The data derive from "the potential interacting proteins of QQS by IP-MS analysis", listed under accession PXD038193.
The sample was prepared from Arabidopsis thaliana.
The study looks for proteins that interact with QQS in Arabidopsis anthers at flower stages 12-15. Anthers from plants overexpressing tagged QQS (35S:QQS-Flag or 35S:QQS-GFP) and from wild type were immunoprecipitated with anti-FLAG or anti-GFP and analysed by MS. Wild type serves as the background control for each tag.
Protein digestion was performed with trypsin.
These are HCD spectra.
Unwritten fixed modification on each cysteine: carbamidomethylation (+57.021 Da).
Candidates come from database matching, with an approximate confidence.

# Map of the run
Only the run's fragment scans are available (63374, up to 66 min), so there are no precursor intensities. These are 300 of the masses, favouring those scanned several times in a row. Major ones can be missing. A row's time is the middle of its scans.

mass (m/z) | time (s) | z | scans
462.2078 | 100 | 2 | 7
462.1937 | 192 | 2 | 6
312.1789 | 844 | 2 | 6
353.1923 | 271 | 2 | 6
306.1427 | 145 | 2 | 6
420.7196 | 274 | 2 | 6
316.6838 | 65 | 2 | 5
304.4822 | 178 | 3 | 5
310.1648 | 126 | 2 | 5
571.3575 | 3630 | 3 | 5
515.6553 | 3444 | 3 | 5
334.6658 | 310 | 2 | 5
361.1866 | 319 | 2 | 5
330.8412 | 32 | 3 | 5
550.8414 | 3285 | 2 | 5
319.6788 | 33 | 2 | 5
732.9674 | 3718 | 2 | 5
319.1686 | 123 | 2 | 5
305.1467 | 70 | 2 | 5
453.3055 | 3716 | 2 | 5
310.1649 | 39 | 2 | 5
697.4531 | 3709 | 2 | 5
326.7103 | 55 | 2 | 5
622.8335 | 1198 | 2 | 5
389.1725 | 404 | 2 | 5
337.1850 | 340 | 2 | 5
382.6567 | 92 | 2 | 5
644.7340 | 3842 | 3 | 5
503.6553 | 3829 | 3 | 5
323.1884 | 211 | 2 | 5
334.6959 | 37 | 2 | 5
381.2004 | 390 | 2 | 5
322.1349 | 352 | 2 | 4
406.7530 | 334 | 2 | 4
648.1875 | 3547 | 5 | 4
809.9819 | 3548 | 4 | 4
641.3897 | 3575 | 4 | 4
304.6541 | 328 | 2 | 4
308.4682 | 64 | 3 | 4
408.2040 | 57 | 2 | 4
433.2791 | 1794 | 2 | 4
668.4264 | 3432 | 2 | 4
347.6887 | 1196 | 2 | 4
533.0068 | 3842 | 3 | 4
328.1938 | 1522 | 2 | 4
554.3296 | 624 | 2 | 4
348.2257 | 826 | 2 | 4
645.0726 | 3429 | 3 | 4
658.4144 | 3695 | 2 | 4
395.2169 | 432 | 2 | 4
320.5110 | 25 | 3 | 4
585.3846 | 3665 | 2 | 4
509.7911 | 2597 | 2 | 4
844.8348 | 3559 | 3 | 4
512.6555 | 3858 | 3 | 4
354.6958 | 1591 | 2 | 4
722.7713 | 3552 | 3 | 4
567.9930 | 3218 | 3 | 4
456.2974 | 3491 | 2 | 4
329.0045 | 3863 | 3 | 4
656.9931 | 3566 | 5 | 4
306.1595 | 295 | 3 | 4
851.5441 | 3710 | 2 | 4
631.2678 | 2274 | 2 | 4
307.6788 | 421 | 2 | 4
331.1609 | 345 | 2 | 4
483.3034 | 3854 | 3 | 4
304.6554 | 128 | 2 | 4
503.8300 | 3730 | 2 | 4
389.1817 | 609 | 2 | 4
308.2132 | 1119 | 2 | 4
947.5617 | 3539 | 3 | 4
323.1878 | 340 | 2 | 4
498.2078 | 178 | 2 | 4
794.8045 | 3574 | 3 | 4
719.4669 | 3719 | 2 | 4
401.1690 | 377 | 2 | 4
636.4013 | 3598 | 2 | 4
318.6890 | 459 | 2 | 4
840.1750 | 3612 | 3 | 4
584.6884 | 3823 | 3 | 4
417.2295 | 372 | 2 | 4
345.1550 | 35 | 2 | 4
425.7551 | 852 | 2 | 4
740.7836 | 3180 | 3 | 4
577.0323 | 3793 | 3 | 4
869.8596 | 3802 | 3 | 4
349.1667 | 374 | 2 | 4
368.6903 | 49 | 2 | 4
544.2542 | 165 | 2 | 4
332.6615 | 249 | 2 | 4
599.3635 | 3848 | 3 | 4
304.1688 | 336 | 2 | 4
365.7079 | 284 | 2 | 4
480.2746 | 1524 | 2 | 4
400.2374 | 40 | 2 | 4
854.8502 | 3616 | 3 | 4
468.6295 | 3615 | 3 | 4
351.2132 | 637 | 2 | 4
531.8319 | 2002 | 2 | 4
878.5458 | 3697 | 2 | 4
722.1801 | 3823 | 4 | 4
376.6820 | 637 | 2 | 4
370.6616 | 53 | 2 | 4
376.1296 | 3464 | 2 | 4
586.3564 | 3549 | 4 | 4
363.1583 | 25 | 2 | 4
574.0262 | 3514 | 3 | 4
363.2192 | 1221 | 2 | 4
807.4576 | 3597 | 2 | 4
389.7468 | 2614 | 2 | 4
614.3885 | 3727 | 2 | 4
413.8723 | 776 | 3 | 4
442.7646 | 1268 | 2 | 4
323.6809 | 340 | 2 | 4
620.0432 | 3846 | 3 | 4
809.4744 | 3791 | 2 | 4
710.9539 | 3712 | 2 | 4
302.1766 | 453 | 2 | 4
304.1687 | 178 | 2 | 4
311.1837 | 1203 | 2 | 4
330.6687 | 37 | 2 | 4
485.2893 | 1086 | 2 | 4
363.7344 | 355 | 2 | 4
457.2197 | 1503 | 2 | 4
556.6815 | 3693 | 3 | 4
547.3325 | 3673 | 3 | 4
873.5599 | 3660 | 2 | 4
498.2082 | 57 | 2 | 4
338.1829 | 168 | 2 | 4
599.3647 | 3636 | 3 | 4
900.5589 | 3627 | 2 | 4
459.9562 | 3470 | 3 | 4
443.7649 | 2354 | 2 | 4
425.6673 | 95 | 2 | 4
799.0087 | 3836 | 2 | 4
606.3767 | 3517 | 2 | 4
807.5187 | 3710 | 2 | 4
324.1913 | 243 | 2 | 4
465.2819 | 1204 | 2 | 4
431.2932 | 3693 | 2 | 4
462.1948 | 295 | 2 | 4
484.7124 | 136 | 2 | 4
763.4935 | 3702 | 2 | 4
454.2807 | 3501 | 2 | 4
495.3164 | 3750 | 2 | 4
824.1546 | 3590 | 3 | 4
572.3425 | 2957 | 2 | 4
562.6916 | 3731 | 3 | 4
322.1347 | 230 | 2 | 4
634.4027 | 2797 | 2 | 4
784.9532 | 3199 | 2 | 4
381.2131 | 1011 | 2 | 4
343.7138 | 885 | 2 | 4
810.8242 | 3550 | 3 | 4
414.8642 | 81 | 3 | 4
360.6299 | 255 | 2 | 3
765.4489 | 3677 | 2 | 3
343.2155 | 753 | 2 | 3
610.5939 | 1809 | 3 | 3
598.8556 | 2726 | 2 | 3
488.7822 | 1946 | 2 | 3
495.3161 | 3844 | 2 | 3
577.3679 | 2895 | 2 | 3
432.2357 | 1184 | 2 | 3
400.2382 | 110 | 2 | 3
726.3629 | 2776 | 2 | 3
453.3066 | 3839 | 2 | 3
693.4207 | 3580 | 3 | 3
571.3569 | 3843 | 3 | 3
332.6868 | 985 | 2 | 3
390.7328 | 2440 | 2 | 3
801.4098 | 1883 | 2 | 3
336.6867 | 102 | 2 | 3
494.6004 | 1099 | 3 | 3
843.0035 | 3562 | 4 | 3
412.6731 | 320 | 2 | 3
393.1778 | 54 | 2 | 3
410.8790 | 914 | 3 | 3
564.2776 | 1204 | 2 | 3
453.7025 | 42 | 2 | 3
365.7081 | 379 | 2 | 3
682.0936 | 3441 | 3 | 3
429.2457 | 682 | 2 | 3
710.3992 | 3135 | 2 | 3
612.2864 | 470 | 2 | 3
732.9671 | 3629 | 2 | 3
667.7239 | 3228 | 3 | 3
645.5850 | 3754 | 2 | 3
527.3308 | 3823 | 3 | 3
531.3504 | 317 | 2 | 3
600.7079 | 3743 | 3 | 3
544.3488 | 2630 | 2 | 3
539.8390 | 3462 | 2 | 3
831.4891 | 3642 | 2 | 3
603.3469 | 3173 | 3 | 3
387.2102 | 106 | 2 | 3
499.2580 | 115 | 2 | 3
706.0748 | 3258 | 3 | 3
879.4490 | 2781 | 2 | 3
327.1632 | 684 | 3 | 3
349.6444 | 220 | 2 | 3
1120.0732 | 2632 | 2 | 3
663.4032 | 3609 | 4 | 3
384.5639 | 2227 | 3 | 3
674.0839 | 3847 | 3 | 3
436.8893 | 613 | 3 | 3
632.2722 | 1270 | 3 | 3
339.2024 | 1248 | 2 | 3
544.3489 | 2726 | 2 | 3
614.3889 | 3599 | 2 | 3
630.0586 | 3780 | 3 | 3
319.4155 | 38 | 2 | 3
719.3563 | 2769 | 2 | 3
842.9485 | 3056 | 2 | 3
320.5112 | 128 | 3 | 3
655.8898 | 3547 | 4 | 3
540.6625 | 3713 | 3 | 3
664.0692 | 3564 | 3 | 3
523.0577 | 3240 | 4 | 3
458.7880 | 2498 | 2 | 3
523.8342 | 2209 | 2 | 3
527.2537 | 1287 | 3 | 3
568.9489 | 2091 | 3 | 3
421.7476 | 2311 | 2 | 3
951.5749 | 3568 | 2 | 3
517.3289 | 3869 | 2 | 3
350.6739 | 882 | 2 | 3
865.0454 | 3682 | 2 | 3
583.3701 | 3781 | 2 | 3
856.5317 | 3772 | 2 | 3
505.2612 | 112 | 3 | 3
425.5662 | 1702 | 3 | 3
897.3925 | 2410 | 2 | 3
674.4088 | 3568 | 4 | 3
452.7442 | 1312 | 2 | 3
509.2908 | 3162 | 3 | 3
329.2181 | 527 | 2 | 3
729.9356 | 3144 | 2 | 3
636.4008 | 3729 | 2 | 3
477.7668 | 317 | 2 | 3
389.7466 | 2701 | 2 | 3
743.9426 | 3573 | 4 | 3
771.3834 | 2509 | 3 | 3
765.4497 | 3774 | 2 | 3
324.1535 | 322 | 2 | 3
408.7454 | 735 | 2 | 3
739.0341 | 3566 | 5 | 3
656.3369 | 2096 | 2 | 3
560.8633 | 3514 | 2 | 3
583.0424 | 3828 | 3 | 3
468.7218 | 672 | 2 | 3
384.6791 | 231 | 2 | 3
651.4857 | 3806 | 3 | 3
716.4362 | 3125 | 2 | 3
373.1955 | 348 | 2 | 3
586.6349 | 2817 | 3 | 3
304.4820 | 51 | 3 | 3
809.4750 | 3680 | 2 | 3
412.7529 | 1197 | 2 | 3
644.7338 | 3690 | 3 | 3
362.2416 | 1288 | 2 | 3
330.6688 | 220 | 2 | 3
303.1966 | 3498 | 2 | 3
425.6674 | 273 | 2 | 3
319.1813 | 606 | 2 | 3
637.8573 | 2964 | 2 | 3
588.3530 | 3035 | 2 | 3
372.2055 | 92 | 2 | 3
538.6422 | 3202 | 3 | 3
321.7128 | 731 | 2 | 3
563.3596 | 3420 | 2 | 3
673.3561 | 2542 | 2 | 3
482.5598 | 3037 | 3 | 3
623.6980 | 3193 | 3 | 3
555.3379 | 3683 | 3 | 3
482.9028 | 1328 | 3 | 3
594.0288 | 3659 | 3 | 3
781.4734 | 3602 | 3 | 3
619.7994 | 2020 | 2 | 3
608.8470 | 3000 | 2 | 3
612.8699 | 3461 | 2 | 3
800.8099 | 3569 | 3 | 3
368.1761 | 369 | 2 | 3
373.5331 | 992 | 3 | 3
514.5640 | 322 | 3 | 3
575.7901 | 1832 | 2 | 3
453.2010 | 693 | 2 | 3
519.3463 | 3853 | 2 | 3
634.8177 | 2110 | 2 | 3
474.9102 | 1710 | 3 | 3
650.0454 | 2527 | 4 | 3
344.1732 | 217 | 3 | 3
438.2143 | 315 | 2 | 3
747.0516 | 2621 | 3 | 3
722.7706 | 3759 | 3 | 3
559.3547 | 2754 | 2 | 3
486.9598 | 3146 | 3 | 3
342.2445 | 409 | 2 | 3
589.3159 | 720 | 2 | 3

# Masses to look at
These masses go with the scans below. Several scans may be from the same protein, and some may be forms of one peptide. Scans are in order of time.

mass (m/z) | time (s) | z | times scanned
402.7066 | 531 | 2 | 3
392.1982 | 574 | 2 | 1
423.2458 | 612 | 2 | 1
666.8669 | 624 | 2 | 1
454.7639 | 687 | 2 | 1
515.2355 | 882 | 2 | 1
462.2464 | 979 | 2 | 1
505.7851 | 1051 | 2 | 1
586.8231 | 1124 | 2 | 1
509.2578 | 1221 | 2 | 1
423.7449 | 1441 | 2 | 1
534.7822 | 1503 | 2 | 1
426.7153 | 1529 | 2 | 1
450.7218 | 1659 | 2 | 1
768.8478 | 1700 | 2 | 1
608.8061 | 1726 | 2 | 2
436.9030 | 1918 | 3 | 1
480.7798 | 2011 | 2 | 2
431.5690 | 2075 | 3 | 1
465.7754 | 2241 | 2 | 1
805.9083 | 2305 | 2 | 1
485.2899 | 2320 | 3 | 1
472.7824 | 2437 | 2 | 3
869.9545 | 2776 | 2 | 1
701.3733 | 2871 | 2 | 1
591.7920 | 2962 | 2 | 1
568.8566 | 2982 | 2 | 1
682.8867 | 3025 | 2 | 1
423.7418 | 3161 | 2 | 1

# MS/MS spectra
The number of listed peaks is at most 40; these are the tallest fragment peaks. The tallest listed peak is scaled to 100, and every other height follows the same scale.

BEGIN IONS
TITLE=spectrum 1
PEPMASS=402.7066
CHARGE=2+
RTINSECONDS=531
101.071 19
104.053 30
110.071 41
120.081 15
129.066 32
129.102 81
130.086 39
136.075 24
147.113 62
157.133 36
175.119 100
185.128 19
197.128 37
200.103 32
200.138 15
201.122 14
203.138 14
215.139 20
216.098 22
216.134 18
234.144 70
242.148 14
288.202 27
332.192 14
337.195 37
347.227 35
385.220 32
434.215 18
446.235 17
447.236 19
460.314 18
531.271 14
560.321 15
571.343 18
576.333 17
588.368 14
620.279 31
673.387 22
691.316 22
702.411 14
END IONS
Matches:
1. LAADMQR	65%
2. none of these	35%
Source protein: Protein PIR (PIR, Q5S2C3), if the peptide is right
Fragment annotation: 101.071 = Q immonium, 104.053 = M immonium, 157.133 = a2, 175.119 = y1, 185.128 = b2, 434.215 = y3, 620.279 = y5, 691.316 = y6

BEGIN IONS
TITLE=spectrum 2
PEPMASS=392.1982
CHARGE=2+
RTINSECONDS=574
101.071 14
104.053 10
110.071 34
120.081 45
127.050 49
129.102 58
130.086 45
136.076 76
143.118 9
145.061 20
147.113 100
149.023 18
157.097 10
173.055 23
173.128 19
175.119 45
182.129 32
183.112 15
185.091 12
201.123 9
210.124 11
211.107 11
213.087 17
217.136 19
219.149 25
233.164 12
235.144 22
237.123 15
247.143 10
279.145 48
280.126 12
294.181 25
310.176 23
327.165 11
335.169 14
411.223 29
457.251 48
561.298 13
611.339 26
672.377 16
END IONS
Matches:
1. GDSLTYK	90%
Source protein: Alpha-xylosidase 1 (XYL1, Q9S7Y7) (or a close relative)
Fragment annotation: 129.102 = y1-H2O, 130.086 = y1-NH3, 136.076 = Y immonium, 145.061 = a2, 147.113 = y1, 173.055 = b2, 310.176 = y2, 411.223 = y3, 611.339 = y5

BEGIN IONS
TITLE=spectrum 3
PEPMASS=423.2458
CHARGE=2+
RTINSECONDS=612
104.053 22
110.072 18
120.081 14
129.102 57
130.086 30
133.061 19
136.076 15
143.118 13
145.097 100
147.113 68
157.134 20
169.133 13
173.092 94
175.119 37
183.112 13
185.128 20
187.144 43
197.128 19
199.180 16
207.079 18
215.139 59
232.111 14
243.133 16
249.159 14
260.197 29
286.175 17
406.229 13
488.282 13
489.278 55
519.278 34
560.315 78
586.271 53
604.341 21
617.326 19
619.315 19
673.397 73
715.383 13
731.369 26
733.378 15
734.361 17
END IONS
Matches:
1. TALATVNR	99%
Source protein: Alkane hydroxylase MAH1 (CYP96A15, Q9FVS9)
Fragment annotation: 145.097 = a2, 173.092 = b2, 175.119 = y1, 286.175 = b3, 489.278 = y4, 560.315 = y5, 673.397 = y6

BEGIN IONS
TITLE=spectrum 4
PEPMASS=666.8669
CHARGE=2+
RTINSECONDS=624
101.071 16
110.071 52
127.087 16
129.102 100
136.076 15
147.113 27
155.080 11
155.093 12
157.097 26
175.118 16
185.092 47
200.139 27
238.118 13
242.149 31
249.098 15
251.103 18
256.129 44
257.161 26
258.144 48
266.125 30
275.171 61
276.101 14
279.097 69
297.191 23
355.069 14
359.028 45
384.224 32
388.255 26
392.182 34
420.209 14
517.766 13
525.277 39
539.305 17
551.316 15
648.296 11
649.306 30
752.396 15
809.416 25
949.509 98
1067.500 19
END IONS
Matches:
1. SPAKPDVLPSGHK	90%
Source protein: Alkane hydroxylase MAH1 (CYP96A15, Q9FVS9)
Fragment annotation: 110.071 = H immonium, 129.102 = y1-H2O, 147.113 = y1, 157.097 = a2, 185.092 = b2, 238.118 = b3-H2O, 256.129 = b3, 297.191 = internal PAK, 384.224 = b4, 525.277 = y5, 539.305 = y10^2, 949.509 = y9

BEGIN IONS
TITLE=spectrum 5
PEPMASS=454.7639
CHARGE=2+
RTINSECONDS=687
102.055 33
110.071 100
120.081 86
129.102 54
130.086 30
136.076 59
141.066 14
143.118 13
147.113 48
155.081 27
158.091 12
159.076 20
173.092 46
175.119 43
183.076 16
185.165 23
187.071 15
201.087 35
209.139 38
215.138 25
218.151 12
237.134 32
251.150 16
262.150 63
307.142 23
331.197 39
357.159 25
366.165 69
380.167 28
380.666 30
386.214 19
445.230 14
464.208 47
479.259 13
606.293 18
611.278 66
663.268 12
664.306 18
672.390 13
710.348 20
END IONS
Matches:
1. HVIEVPSK	99%
Source protein: Protein transport Sec1a (SEC1A, Q9C5P7)
Fragment annotation: 102.055 = E immonium, 110.071 = H immonium, 129.102 = y1-H2O, 130.086 = y1-NH3, 147.113 = y1, 209.139 = a2, 237.134 = b2, 331.197 = y3, 479.259 = b4, 672.390 = y6

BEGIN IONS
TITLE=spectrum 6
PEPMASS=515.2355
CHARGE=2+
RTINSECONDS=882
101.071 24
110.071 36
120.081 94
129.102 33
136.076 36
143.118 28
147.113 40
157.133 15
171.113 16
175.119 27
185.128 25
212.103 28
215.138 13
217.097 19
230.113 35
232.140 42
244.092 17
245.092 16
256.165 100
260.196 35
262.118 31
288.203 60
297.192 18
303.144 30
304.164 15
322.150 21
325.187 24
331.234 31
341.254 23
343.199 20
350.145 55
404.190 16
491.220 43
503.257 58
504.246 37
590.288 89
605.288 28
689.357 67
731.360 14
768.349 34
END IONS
Matches:
1. FNYTAEER	99%
Source protein: Protein PIR (PIR, Q5S2C3)
Fragment annotation: 120.081 = F immonium, 136.076 = Y immonium, 175.119 = y1, 245.092 = b2-NH3, 262.118 = b2, 303.144 = y5^2, 304.164 = y2, 504.246 = y4, 605.288 = y5, 768.349 = y6

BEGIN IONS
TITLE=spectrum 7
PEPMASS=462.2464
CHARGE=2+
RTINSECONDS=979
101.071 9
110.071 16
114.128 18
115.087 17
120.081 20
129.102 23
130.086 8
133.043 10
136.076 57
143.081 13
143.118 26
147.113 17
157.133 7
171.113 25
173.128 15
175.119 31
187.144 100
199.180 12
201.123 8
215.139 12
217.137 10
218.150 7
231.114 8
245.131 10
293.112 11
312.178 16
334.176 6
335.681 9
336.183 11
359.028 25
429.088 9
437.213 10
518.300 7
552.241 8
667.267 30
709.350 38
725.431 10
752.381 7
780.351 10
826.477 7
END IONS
Matches:
1. TIGEGTFAK	60%
2. TLGEGTFAK	5%
3. none of these	35%
The I/L forms fit the peaks equally well.
Source protein: CBL-interacting serine/threonine-protein kinase 3 (CIPK3, Q2V452) (or a close relative), if the peptide is right
Fragment annotation for the first candidate: 120.081 = F immonium, 129.102 = y1-H2O, 130.086 = y1-NH3, 147.113 = y1, 187.144 = a2, 201.123 = y2-NH3, 215.139 = b2, 218.150 = y2, 709.350 = y7

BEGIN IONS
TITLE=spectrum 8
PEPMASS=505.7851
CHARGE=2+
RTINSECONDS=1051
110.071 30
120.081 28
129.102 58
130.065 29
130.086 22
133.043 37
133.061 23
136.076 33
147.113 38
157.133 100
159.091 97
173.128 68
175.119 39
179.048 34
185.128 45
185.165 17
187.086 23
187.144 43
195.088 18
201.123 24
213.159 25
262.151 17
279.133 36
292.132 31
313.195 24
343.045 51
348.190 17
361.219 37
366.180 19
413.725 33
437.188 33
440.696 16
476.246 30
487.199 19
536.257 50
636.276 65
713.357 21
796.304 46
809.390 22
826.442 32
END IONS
Matches:
1. ALLDHISNK	99%
Source protein: Protein PIR (PIR, Q5S2C3)
Fragment annotation: 110.071 = H immonium, 129.102 = y1-H2O, 130.086 = y1-NH3, 147.113 = y1, 157.133 = a2, 185.128 = b2, 348.190 = y3, 366.180 = internal LDH, 413.725 = y7^2, 713.357 = y6, 826.442 = y7
Apparently also in the isolation window: GHNGAVWCCDVSR (3+), giving 175.119 = y1, 195.088 = b2, 262.151 = y2, 361.219 = y3, 437.188 = b5, 476.246 = y4, 536.257 = b6, 636.276 = y5, 796.304 = y6

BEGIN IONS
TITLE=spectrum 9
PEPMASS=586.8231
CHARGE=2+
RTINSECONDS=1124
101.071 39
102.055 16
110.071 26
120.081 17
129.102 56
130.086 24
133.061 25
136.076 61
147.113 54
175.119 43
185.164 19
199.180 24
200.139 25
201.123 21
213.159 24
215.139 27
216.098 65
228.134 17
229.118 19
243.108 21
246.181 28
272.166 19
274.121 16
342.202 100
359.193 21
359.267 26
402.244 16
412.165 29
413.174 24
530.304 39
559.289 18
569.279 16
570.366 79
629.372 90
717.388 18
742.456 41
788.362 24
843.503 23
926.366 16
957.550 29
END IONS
Matches:
1. TNNTIVQINR	99%
Source protein: PPPDE domain-containing protein (AXX17_At4g29600, A0A178V2G6)
Fragment annotation: 101.071 = Q immonium, 175.119 = y1, 216.098 = b2, 402.244 = y3, 413.174 = b4-H2O, 530.304 = y4, 629.372 = y5, 742.456 = y6, 843.503 = y7, 957.550 = y8

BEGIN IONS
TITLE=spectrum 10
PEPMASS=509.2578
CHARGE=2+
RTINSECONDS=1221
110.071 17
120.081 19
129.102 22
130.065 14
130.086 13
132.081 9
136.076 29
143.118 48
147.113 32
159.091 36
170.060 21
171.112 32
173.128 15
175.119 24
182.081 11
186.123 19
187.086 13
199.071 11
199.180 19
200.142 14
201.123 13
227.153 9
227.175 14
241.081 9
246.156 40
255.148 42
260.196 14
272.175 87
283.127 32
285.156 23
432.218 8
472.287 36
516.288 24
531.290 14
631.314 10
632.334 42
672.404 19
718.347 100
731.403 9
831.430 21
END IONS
Matches:
1. WISDNGGLR	99%
Source protein: Alkane hydroxylase MAH1 (CYP96A15, Q9FVS9)
Fragment annotation: 159.091 = W immonium, 175.119 = y1, 272.175 = a2, 516.288 = y5, 631.314 = y6, 718.347 = y7, 831.430 = y8
Apparently also in the isolation window: GLNVTVADAR (2+), giving 171.112 = b2, 246.156 = y2, 285.156 = b3, 432.218 = y4, 531.290 = y5, 632.334 = y6, 731.403 = y7

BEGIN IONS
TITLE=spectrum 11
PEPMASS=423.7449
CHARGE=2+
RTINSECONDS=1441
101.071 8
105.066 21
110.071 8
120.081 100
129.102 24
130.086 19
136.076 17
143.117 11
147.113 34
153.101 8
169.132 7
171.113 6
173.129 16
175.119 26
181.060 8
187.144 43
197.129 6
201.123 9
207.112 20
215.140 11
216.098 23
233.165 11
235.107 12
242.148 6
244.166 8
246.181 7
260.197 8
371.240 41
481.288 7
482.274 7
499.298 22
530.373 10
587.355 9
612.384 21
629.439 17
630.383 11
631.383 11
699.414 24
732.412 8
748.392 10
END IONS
Matches:
1. FSIQPVR	99%
Source protein: Protein PIR (PIR, Q5S2C3)
Fragment annotation: 101.071 = Q immonium, 120.081 = F immonium, 169.132 = internal PV-CO, 173.129 = internal SI-CO, 175.119 = y1, 197.129 = internal PV, 201.123 = internal SI, 207.112 = a2, 235.107 = b2, 242.148 = internal IQ, 371.240 = y3, 481.288 = y4-H2O, 482.274 = y4-NH3, 499.298 = y4, 612.384 = y5, 699.414 = y6

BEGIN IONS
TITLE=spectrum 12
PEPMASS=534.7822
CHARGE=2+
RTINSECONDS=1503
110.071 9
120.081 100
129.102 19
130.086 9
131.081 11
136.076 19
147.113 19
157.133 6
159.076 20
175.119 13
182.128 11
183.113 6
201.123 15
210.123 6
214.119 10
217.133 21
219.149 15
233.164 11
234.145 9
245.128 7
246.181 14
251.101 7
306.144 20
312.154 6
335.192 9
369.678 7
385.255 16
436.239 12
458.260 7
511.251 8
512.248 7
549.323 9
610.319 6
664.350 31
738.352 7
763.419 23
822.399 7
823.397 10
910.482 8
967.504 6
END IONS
Matches:
1. TGFVDITTSK	99%
Source protein: Protein PIR (PIR, Q5S2C3)
Fragment annotation: 120.081 = F immonium, 129.102 = y1-H2O, 130.086 = y1-NH3, 131.081 = a2, 147.113 = y1, 159.076 = b2, 234.145 = y2, 306.144 = b3, 335.192 = y3, 436.239 = y4, 549.323 = y5, 664.350 = y6, 763.419 = y7, 910.482 = y8, 967.504 = y9

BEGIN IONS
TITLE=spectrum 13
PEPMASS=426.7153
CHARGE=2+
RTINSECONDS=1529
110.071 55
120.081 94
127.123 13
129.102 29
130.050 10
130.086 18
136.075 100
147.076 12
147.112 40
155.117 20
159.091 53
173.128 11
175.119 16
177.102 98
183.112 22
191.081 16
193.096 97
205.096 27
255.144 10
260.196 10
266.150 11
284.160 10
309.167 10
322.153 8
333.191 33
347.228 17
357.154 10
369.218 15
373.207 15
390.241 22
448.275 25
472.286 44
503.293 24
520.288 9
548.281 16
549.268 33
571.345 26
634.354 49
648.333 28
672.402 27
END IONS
Matches:
1. GFVSEWK	70%
2. none of these	30%
Source protein: FAD/NAD(P)-binding oxidoreductase family protein (C24_LOCUS4625, A0A5S9WQ23), if the peptide is right
Fragment annotation: 120.081 = F immonium, 129.102 = y1-H2O, 130.086 = y1-NH3, 147.112 = y1, 159.091 = W immonium, 177.102 = a2, 205.096 = b2, 333.191 = y2, 549.268 = y4, 648.333 = y5

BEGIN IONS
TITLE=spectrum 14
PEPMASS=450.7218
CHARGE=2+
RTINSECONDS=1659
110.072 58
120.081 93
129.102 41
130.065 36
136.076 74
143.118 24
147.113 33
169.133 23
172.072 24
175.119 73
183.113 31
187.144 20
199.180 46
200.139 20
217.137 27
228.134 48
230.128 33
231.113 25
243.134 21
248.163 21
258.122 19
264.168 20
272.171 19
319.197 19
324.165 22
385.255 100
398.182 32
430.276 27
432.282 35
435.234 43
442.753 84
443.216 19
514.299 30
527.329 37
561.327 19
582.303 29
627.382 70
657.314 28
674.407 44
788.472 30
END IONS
Matches:
1. GNFFYPR	98%
Source protein: Protein PIR (PIR, Q5S2C3)
Fragment annotation: 120.081 = F immonium, 136.076 = Y immonium, 172.072 = b2, 175.119 = y1, 272.171 = y2, 435.234 = y3, 582.303 = y4

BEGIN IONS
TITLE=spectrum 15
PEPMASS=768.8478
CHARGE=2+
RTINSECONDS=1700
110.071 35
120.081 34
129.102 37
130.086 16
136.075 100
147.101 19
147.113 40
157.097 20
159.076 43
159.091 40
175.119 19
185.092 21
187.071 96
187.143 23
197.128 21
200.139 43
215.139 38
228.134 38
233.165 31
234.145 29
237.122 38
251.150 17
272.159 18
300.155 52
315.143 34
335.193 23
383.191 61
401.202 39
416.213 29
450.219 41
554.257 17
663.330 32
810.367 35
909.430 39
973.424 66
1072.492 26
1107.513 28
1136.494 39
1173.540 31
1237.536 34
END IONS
Matches:
1. DALTYYM(ox)NVDTSK	99%
Source protein: Alkane hydroxylase MAH1 (CYP96A15, Q9FVS9)
Fragment annotation: 129.102 = y1-H2O, 130.086 = y1-NH3, 136.075 = Y immonium, 147.113 = y1, 159.076 = a2, 187.071 = b2, 187.143 = internal LT-CO, 197.128 = internal LT-H2O, 215.139 = internal LT, 234.145 = y2, 272.159 = a3, 300.155 = b3, 335.193 = y3, 383.191 = b4-H2O, 401.202 = b4, 450.219 = y4, 663.330 = y6, 810.367 = y7, 909.430 = y8-CH4SO, 973.424 = y8, 1072.492 = y9-CH4SO, 1136.494 = y9, 1173.540 = y10-CH4SO, 1237.536 = y10

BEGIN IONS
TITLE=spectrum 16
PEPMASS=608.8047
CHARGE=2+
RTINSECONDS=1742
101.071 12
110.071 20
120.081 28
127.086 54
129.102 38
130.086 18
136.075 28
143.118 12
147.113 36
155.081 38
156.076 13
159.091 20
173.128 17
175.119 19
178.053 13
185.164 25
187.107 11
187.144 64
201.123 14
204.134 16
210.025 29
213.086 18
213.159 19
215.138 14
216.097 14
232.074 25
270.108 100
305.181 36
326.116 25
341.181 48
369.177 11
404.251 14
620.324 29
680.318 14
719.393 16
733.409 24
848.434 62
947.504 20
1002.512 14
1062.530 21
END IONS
Matches:
1. GPDVDLSEVTGK	99%
Source protein: Signal recognition particle 9 kDa protein (SRP9, Q9SMU7)
Fragment annotation: 127.086 = a2, 129.102 = y1-H2O, 130.086 = y1-NH3, 147.113 = y1, 155.081 = b2, 173.128 = internal LS-CO, 187.107 = y2-NH3, 201.123 = internal LS, 204.134 = y2, 213.086 = internal PD, 270.108 = b3, 305.181 = y3, 341.181 = a4, 369.177 = b4, 404.251 = y4, 620.324 = y6, 733.409 = y7, 848.434 = y8, 947.504 = y9, 1062.530 = y10

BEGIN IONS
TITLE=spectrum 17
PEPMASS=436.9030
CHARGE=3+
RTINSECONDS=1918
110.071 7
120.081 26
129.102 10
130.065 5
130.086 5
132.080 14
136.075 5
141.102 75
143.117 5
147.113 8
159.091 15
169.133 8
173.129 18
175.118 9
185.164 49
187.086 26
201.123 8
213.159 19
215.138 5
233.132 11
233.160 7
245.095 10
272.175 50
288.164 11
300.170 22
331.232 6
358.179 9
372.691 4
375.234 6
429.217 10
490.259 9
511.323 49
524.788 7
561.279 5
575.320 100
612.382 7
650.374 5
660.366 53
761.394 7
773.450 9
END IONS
Matches:
1. M(ox)LPGMLHQIPR	80%
2. MLPGM(ox)LHQIPR	10%
The site of the modification is ambiguous.
Source protein: Alkane hydroxylase MAH1 (CYP96A15, Q9FVS9)
Fragment annotation for the first candidate: 110.071 = H immonium, 175.118 = y1, 233.132 = a2, 272.175 = y2, 358.179 = b3, 524.788 = y9^2, 650.374 = y5

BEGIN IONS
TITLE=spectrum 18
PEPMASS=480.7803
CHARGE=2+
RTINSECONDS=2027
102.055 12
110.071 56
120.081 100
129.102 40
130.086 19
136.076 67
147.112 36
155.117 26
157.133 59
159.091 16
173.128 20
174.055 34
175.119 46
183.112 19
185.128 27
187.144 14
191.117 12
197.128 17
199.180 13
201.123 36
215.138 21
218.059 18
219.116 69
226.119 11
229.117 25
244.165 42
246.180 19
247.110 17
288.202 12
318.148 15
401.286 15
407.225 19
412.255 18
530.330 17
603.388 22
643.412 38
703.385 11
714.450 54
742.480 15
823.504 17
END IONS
Matches:
1. M(ox)VALEIIR	99%
Source protein: Alkane hydroxylase MAH1 (CYP96A15, Q9FVS9)
Fragment annotation: 102.055 = E immonium, 175.119 = y1, 183.112 = b2-CH4SO, 219.116 = a2, 247.110 = b2, 288.202 = y2, 318.148 = b3, 401.286 = y3, 530.330 = y4, 643.412 = y5, 714.450 = y6

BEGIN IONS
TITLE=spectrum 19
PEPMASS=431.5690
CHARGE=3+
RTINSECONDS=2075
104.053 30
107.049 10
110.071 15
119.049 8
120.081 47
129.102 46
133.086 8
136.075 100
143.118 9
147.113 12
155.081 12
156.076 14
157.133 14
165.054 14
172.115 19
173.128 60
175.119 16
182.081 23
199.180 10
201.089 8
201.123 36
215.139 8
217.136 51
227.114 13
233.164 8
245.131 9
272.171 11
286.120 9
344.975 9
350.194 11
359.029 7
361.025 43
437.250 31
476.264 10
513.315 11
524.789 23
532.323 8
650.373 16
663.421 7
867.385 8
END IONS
Matches:
1. MLPGMLHQIPR	99%
Source protein: Alkane hydroxylase MAH1 (CYP96A15, Q9FVS9)
Fragment annotation: 104.053 = M immonium, 110.071 = H immonium, 175.119 = y1, 217.136 = a2, 245.131 = b2, 272.171 = y2, 286.120 = internal PGM, 350.194 = y9^3, 476.264 = y8^2, 513.315 = y4, 524.789 = y9^2, 650.373 = y5

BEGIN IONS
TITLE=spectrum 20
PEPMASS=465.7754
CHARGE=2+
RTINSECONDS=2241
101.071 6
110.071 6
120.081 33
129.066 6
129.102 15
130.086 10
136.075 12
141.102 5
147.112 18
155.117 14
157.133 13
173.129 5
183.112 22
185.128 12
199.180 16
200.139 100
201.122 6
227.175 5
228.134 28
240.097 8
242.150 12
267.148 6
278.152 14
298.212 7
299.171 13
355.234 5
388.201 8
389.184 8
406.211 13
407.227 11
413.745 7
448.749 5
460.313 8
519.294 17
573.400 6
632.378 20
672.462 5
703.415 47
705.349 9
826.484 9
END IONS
Matches:
1. NLALLQMK	99%
Source protein: Alkane hydroxylase MAH1 (CYP96A15, Q9FVS9)
Fragment annotation: 101.071 = Q immonium, 129.102 = y1-H2O, 130.086 = y1-NH3, 147.112 = y1, 157.133 = internal LA-CO, 185.128 = internal LA, 199.180 = internal LL-CO, 200.139 = a2, 227.175 = internal LL, 228.134 = b2, 242.150 = internal LQ, 278.152 = y2, 298.212 = internal LAL, 299.171 = b3, 355.234 = internal LLQ, 388.201 = y3-H2O, 389.184 = y3-NH3, 406.211 = y3, 519.294 = y4, 632.378 = y5, 703.415 = y6

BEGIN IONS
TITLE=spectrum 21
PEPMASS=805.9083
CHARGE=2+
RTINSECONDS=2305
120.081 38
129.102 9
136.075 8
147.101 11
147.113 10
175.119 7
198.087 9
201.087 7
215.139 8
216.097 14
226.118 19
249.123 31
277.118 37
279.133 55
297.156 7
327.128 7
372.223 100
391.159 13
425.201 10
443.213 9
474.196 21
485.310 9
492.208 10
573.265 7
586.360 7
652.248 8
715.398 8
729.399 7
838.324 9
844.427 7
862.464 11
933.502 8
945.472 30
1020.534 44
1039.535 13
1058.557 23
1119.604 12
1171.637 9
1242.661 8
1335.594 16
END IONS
Matches:
1. FENTVSAFETLPQK	99%
Source protein: Protein PIR (PIR, Q5S2C3)
Fragment annotation: 120.081 = F immonium, 129.102 = y1-H2O, 147.113 = y1, 198.087 = internal NT-H2O, 215.139 = internal TL, 216.097 = internal NT, 226.118 = internal PQ, 249.123 = a2, 277.118 = b2, 372.223 = y3, 391.159 = b3, 474.196 = b4-H2O, 485.310 = y4, 492.208 = b4, 573.265 = b5-H2O, 586.360 = y5, 715.398 = y6, 862.464 = y7, 933.502 = y8, 1020.534 = y9, 1119.604 = y10

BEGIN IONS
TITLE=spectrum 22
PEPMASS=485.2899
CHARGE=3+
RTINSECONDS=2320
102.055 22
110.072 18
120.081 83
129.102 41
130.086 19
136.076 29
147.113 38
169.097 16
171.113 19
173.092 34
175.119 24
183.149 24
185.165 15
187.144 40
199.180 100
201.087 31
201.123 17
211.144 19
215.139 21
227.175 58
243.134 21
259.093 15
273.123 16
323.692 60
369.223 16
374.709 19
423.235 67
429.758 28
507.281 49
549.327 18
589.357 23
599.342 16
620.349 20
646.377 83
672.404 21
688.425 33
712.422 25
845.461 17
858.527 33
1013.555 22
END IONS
Matches:
1. LLTLPAPHELPPR	99%
Source protein: Protein PIR (PIR, Q5S2C3)
Fragment annotation: 102.055 = E immonium, 110.072 = H immonium, 175.119 = y1, 199.180 = a2, 227.175 = b2, 369.223 = y3, 374.709 = y6^2, 423.235 = y7^2, 507.281 = y9^2, 845.461 = y7, 1013.555 = y9

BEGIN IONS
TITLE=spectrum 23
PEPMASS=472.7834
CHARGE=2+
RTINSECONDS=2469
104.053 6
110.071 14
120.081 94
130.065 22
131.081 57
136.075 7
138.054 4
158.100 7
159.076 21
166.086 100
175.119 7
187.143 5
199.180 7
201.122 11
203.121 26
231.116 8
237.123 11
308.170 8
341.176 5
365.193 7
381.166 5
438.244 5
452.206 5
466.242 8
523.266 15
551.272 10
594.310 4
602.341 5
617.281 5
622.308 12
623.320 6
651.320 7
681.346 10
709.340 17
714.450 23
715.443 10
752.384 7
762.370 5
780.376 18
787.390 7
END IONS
Compared with scan 18, this peptide measures about 15.99 Da lighter. Recurring here: scan 18's y1 and y6. Moved by the same mass: scan 18's b2 to 231.116.
Matches:
1. MVALEIIR	90%
Source protein: Alkane hydroxylase MAH1 (CYP96A15, Q9FVS9)
Fragment annotation: 104.053 = M immonium, 175.119 = y1, 203.121 = a2, 231.116 = b2, 714.450 = y6

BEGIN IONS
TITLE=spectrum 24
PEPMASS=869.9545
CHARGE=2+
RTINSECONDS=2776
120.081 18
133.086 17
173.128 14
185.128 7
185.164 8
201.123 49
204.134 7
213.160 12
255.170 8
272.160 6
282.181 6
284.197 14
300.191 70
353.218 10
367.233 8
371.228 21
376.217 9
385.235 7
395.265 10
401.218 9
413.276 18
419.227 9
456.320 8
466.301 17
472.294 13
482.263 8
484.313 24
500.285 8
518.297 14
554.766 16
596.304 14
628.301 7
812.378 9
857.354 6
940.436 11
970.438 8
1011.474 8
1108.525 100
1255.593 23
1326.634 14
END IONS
Matches:
1. SLVIAFPAGASEGYATGK	99%
Source protein: Alpha-xylosidase 1 (XYL1, Q9S7Y7)
Fragment annotation: 120.081 = F immonium, 173.128 = a2, 185.128 = internal IA, 185.164 = internal LV-CO, 201.123 = b2, 204.134 = y2, 213.160 = internal LV, 282.181 = b3-H2O, 284.197 = internal VIA, 300.191 = b3, 376.217 = y4, 395.265 = b4-H2O, 413.276 = b4, 456.320 = a5, 466.301 = b5-H2O, 484.313 = b5, 554.766 = y12^2, 596.304 = y6, 628.301 = y13^2, 812.378 = y8, 940.436 = y10, 1011.474 = y11, 1108.525 = y12, 1255.593 = y13, 1326.634 = y14

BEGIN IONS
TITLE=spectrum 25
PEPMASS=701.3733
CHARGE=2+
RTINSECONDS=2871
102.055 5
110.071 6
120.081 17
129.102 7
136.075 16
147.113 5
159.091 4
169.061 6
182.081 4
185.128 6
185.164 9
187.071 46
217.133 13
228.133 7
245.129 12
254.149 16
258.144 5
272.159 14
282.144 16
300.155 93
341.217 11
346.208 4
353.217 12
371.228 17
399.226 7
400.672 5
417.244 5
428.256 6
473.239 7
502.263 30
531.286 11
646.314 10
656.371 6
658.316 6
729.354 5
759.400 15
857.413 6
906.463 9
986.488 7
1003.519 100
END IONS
Matches:
1. EGLVPFLDNAAQK	99%
Source protein: Alkane hydroxylase MAH1 (CYP96A15, Q9FVS9)
Fragment annotation: 102.055 = a1, 120.081 = F immonium, 129.102 = y1-H2O, 147.113 = y1, 169.061 = b2-H2O, 187.071 = b2, 217.133 = internal PF-CO, 245.129 = internal PF, 258.144 = y2-NH3, 272.159 = a3, 282.144 = b3-H2O, 300.155 = b3, 346.208 = y3, 371.228 = a4, 399.226 = b4, 417.244 = y4, 473.239 = internal PFLD, 502.263 = y9^2, 531.286 = y5, 646.314 = y6, 658.316 = internal PFLDNA, 759.400 = y7, 906.463 = y8, 986.488 = y9-NH3, 1003.519 = y9

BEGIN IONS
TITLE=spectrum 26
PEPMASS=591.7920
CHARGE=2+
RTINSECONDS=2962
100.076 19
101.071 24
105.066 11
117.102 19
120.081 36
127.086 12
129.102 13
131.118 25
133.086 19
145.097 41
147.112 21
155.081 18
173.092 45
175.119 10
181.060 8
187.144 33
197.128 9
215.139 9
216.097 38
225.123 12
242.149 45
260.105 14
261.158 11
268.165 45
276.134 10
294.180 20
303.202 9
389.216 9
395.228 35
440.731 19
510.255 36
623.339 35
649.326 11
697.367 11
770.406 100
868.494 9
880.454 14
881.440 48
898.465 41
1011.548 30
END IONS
Matches:
1. ENLEFLFDR	50%
2. ELNEFLFDR	5%
3. none of these	45%
Two adjacent residues could be the other way round.
Source protein: Protein PIR (PIR, Q5S2C3), if the peptide is right
Fragment annotation for the first candidate: 120.081 = F immonium, 175.119 = y1, 216.097 = a2, 697.367 = y5
Apparently also in the isolation window: ATLQFLDTFK (2+), giving 147.112 = y1, 173.092 = b2, 294.180 = y2, 395.228 = y3, 510.255 = y4, 623.339 = y5, 770.406 = y6, 898.465 = y7, 1011.548 = y8

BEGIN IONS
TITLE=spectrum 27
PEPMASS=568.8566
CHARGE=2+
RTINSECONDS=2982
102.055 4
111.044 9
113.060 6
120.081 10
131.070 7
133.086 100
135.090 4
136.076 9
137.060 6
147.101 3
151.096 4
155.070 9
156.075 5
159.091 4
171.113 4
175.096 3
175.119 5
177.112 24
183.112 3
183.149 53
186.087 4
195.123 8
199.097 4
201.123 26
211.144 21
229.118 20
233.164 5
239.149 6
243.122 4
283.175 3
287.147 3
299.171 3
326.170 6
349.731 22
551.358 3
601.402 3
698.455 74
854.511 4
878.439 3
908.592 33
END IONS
Matches:
1. VEPIPSILLR	99%
Source protein: Alkane hydroxylase MAH1 (CYP96A15, Q9FVS9)
Fragment annotation: 102.055 = E immonium, 175.119 = y1, 201.123 = a2, 229.118 = b2, 326.170 = b3, 349.731 = y6^2, 601.402 = y5, 698.455 = y6, 908.592 = y8

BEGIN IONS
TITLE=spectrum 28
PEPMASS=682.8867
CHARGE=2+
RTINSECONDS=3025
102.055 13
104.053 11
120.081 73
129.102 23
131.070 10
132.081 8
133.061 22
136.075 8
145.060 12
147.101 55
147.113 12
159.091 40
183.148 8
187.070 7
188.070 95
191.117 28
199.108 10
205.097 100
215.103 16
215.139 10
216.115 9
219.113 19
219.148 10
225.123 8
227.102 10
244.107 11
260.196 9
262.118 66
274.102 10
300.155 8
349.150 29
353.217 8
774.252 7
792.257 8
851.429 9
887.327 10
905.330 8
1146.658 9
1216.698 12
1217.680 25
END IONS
Matches:
1. FASSMNQLLLLK	90%
Source protein: Protein PIR (PIR, Q5S2C3)
Fragment annotation: 104.053 = M immonium, 120.081 = F immonium, 129.102 = y1-H2O, 147.113 = y1, 191.117 = a2, 219.113 = b2, 260.196 = y2, 1146.658 = y10, 1217.680 = y11

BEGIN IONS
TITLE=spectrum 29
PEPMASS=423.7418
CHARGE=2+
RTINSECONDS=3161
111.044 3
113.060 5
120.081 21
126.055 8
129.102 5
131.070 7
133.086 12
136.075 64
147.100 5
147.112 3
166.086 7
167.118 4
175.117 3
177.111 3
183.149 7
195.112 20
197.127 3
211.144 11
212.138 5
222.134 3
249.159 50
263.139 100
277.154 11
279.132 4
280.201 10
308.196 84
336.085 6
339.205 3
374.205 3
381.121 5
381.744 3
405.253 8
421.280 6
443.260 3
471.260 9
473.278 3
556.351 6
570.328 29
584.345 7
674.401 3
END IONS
Matches:
1. LYPPIPF	45%
2. LYPPLPF	45%
The I/L forms fit the peaks equally well.
Source protein: Alkane hydroxylase MAH1 (CYP96A15, Q9FVS9)
Fragment annotation for the first candidate: 120.081 = F immonium, 136.075 = Y immonium, 166.086 = y1, 167.118 = internal PP-CO, 183.149 = internal PI-CO, 195.112 = internal PP, 211.144 = internal PI, 249.159 = a2, 263.139 = y2, 277.154 = b2, 308.196 = internal PPI, 374.205 = b3, 405.253 = internal PPIP, 471.260 = b4, 473.278 = y4, 556.351 = a5, 570.328 = y5, 584.345 = b5

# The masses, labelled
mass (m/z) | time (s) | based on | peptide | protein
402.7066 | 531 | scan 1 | LAADMQR (uncertain) | PIR, if the peptide is right
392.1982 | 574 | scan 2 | GDSLTYK | XYL1 (or a close relative)
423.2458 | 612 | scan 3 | TALATVNR | CYP96A15
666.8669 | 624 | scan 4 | SPAKPDVLPSGHK | CYP96A15
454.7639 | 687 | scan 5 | HVIEVPSK | SEC1A
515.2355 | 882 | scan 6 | FNYTAEER | PIR
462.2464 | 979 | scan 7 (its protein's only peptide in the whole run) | TIGEGTFAK (uncertain) | CIPK3 (or a close relative), if the peptide is right (rests on one peptide)
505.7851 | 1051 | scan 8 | ALLDHISNK | PIR
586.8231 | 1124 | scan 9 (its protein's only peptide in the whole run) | TNNTIVQINR | PPPDE domain-containing protein (A0A178V2G6) (rests on one peptide)
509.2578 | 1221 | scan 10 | WISDNGGLR | CYP96A15
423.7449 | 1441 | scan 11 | FSIQPVR | PIR
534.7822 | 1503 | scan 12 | TGFVDITTSK | PIR
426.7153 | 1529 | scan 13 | GFVSEWK (uncertain) | FAD/NAD(P)-binding oxidoreductase family protein (A0A5S9WQ23), if the peptide is right
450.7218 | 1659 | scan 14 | GNFFYPR | PIR
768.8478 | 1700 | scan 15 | DALTYYM(ox)NVDTSK | CYP96A15
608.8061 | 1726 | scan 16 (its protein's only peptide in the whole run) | GPDVDLSEVTGK | SRP9 (rests on one peptide)
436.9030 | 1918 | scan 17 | M(ox)LPGMLHQIPR (site uncertain) | CYP96A15
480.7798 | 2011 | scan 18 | M(ox)VALEIIR | CYP96A15
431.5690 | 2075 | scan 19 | MLPGMLHQIPR | CYP96A15
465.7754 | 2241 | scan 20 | NLALLQMK | CYP96A15
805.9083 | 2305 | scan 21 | FENTVSAFETLPQK | PIR
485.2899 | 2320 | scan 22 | LLTLPAPHELPPR | PIR
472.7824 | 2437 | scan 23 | MVALEIIR | CYP96A15
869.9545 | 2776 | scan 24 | SLVIAFPAGASEGYATGK | XYL1
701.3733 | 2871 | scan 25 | EGLVPFLDNAAQK | CYP96A15
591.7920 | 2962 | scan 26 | ENLEFLFDR (only a guess) | PIR, if the peptide is right
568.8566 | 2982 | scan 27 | VEPIPSILLR | CYP96A15
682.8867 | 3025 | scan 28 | FASSMNQLLLLK | PIR
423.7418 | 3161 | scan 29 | LYPPIPF (I or L uncertain) | CYP96A15

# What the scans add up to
- Scans 2 and 24: 2 peptides of Alpha-xylosidase 1 (XYL1, Q9S7Y7). These scans cover residues 249-255 and 773-790 of its 915 residues. 1 of the peptides could also come from a close relative.
- Scans 3, 4, 10, 15, 17, 18, 19, 20, 23, 25, 27 and 29: 10 peptides of Alkane hydroxylase MAH1 (CYP96A15, Q9FVS9). These scans cover residues 41-51, 154-166, 243-250, 275-287, 364-370, 374-386, 419-427, 448-463 and 475-484 of its 497 residues.
- Scans 6, 8, 11, 12, 14, 21, 22 and 28: 8 peptides of Protein PIR (PIR, Q5S2C3). These scans cover residues 330-342, 371-382, 451-458, 552-558, 748-754, 941-949, 1127-1136 and 1265-1278 of its 1282 residues. Scans 1 and 26 may belong here too.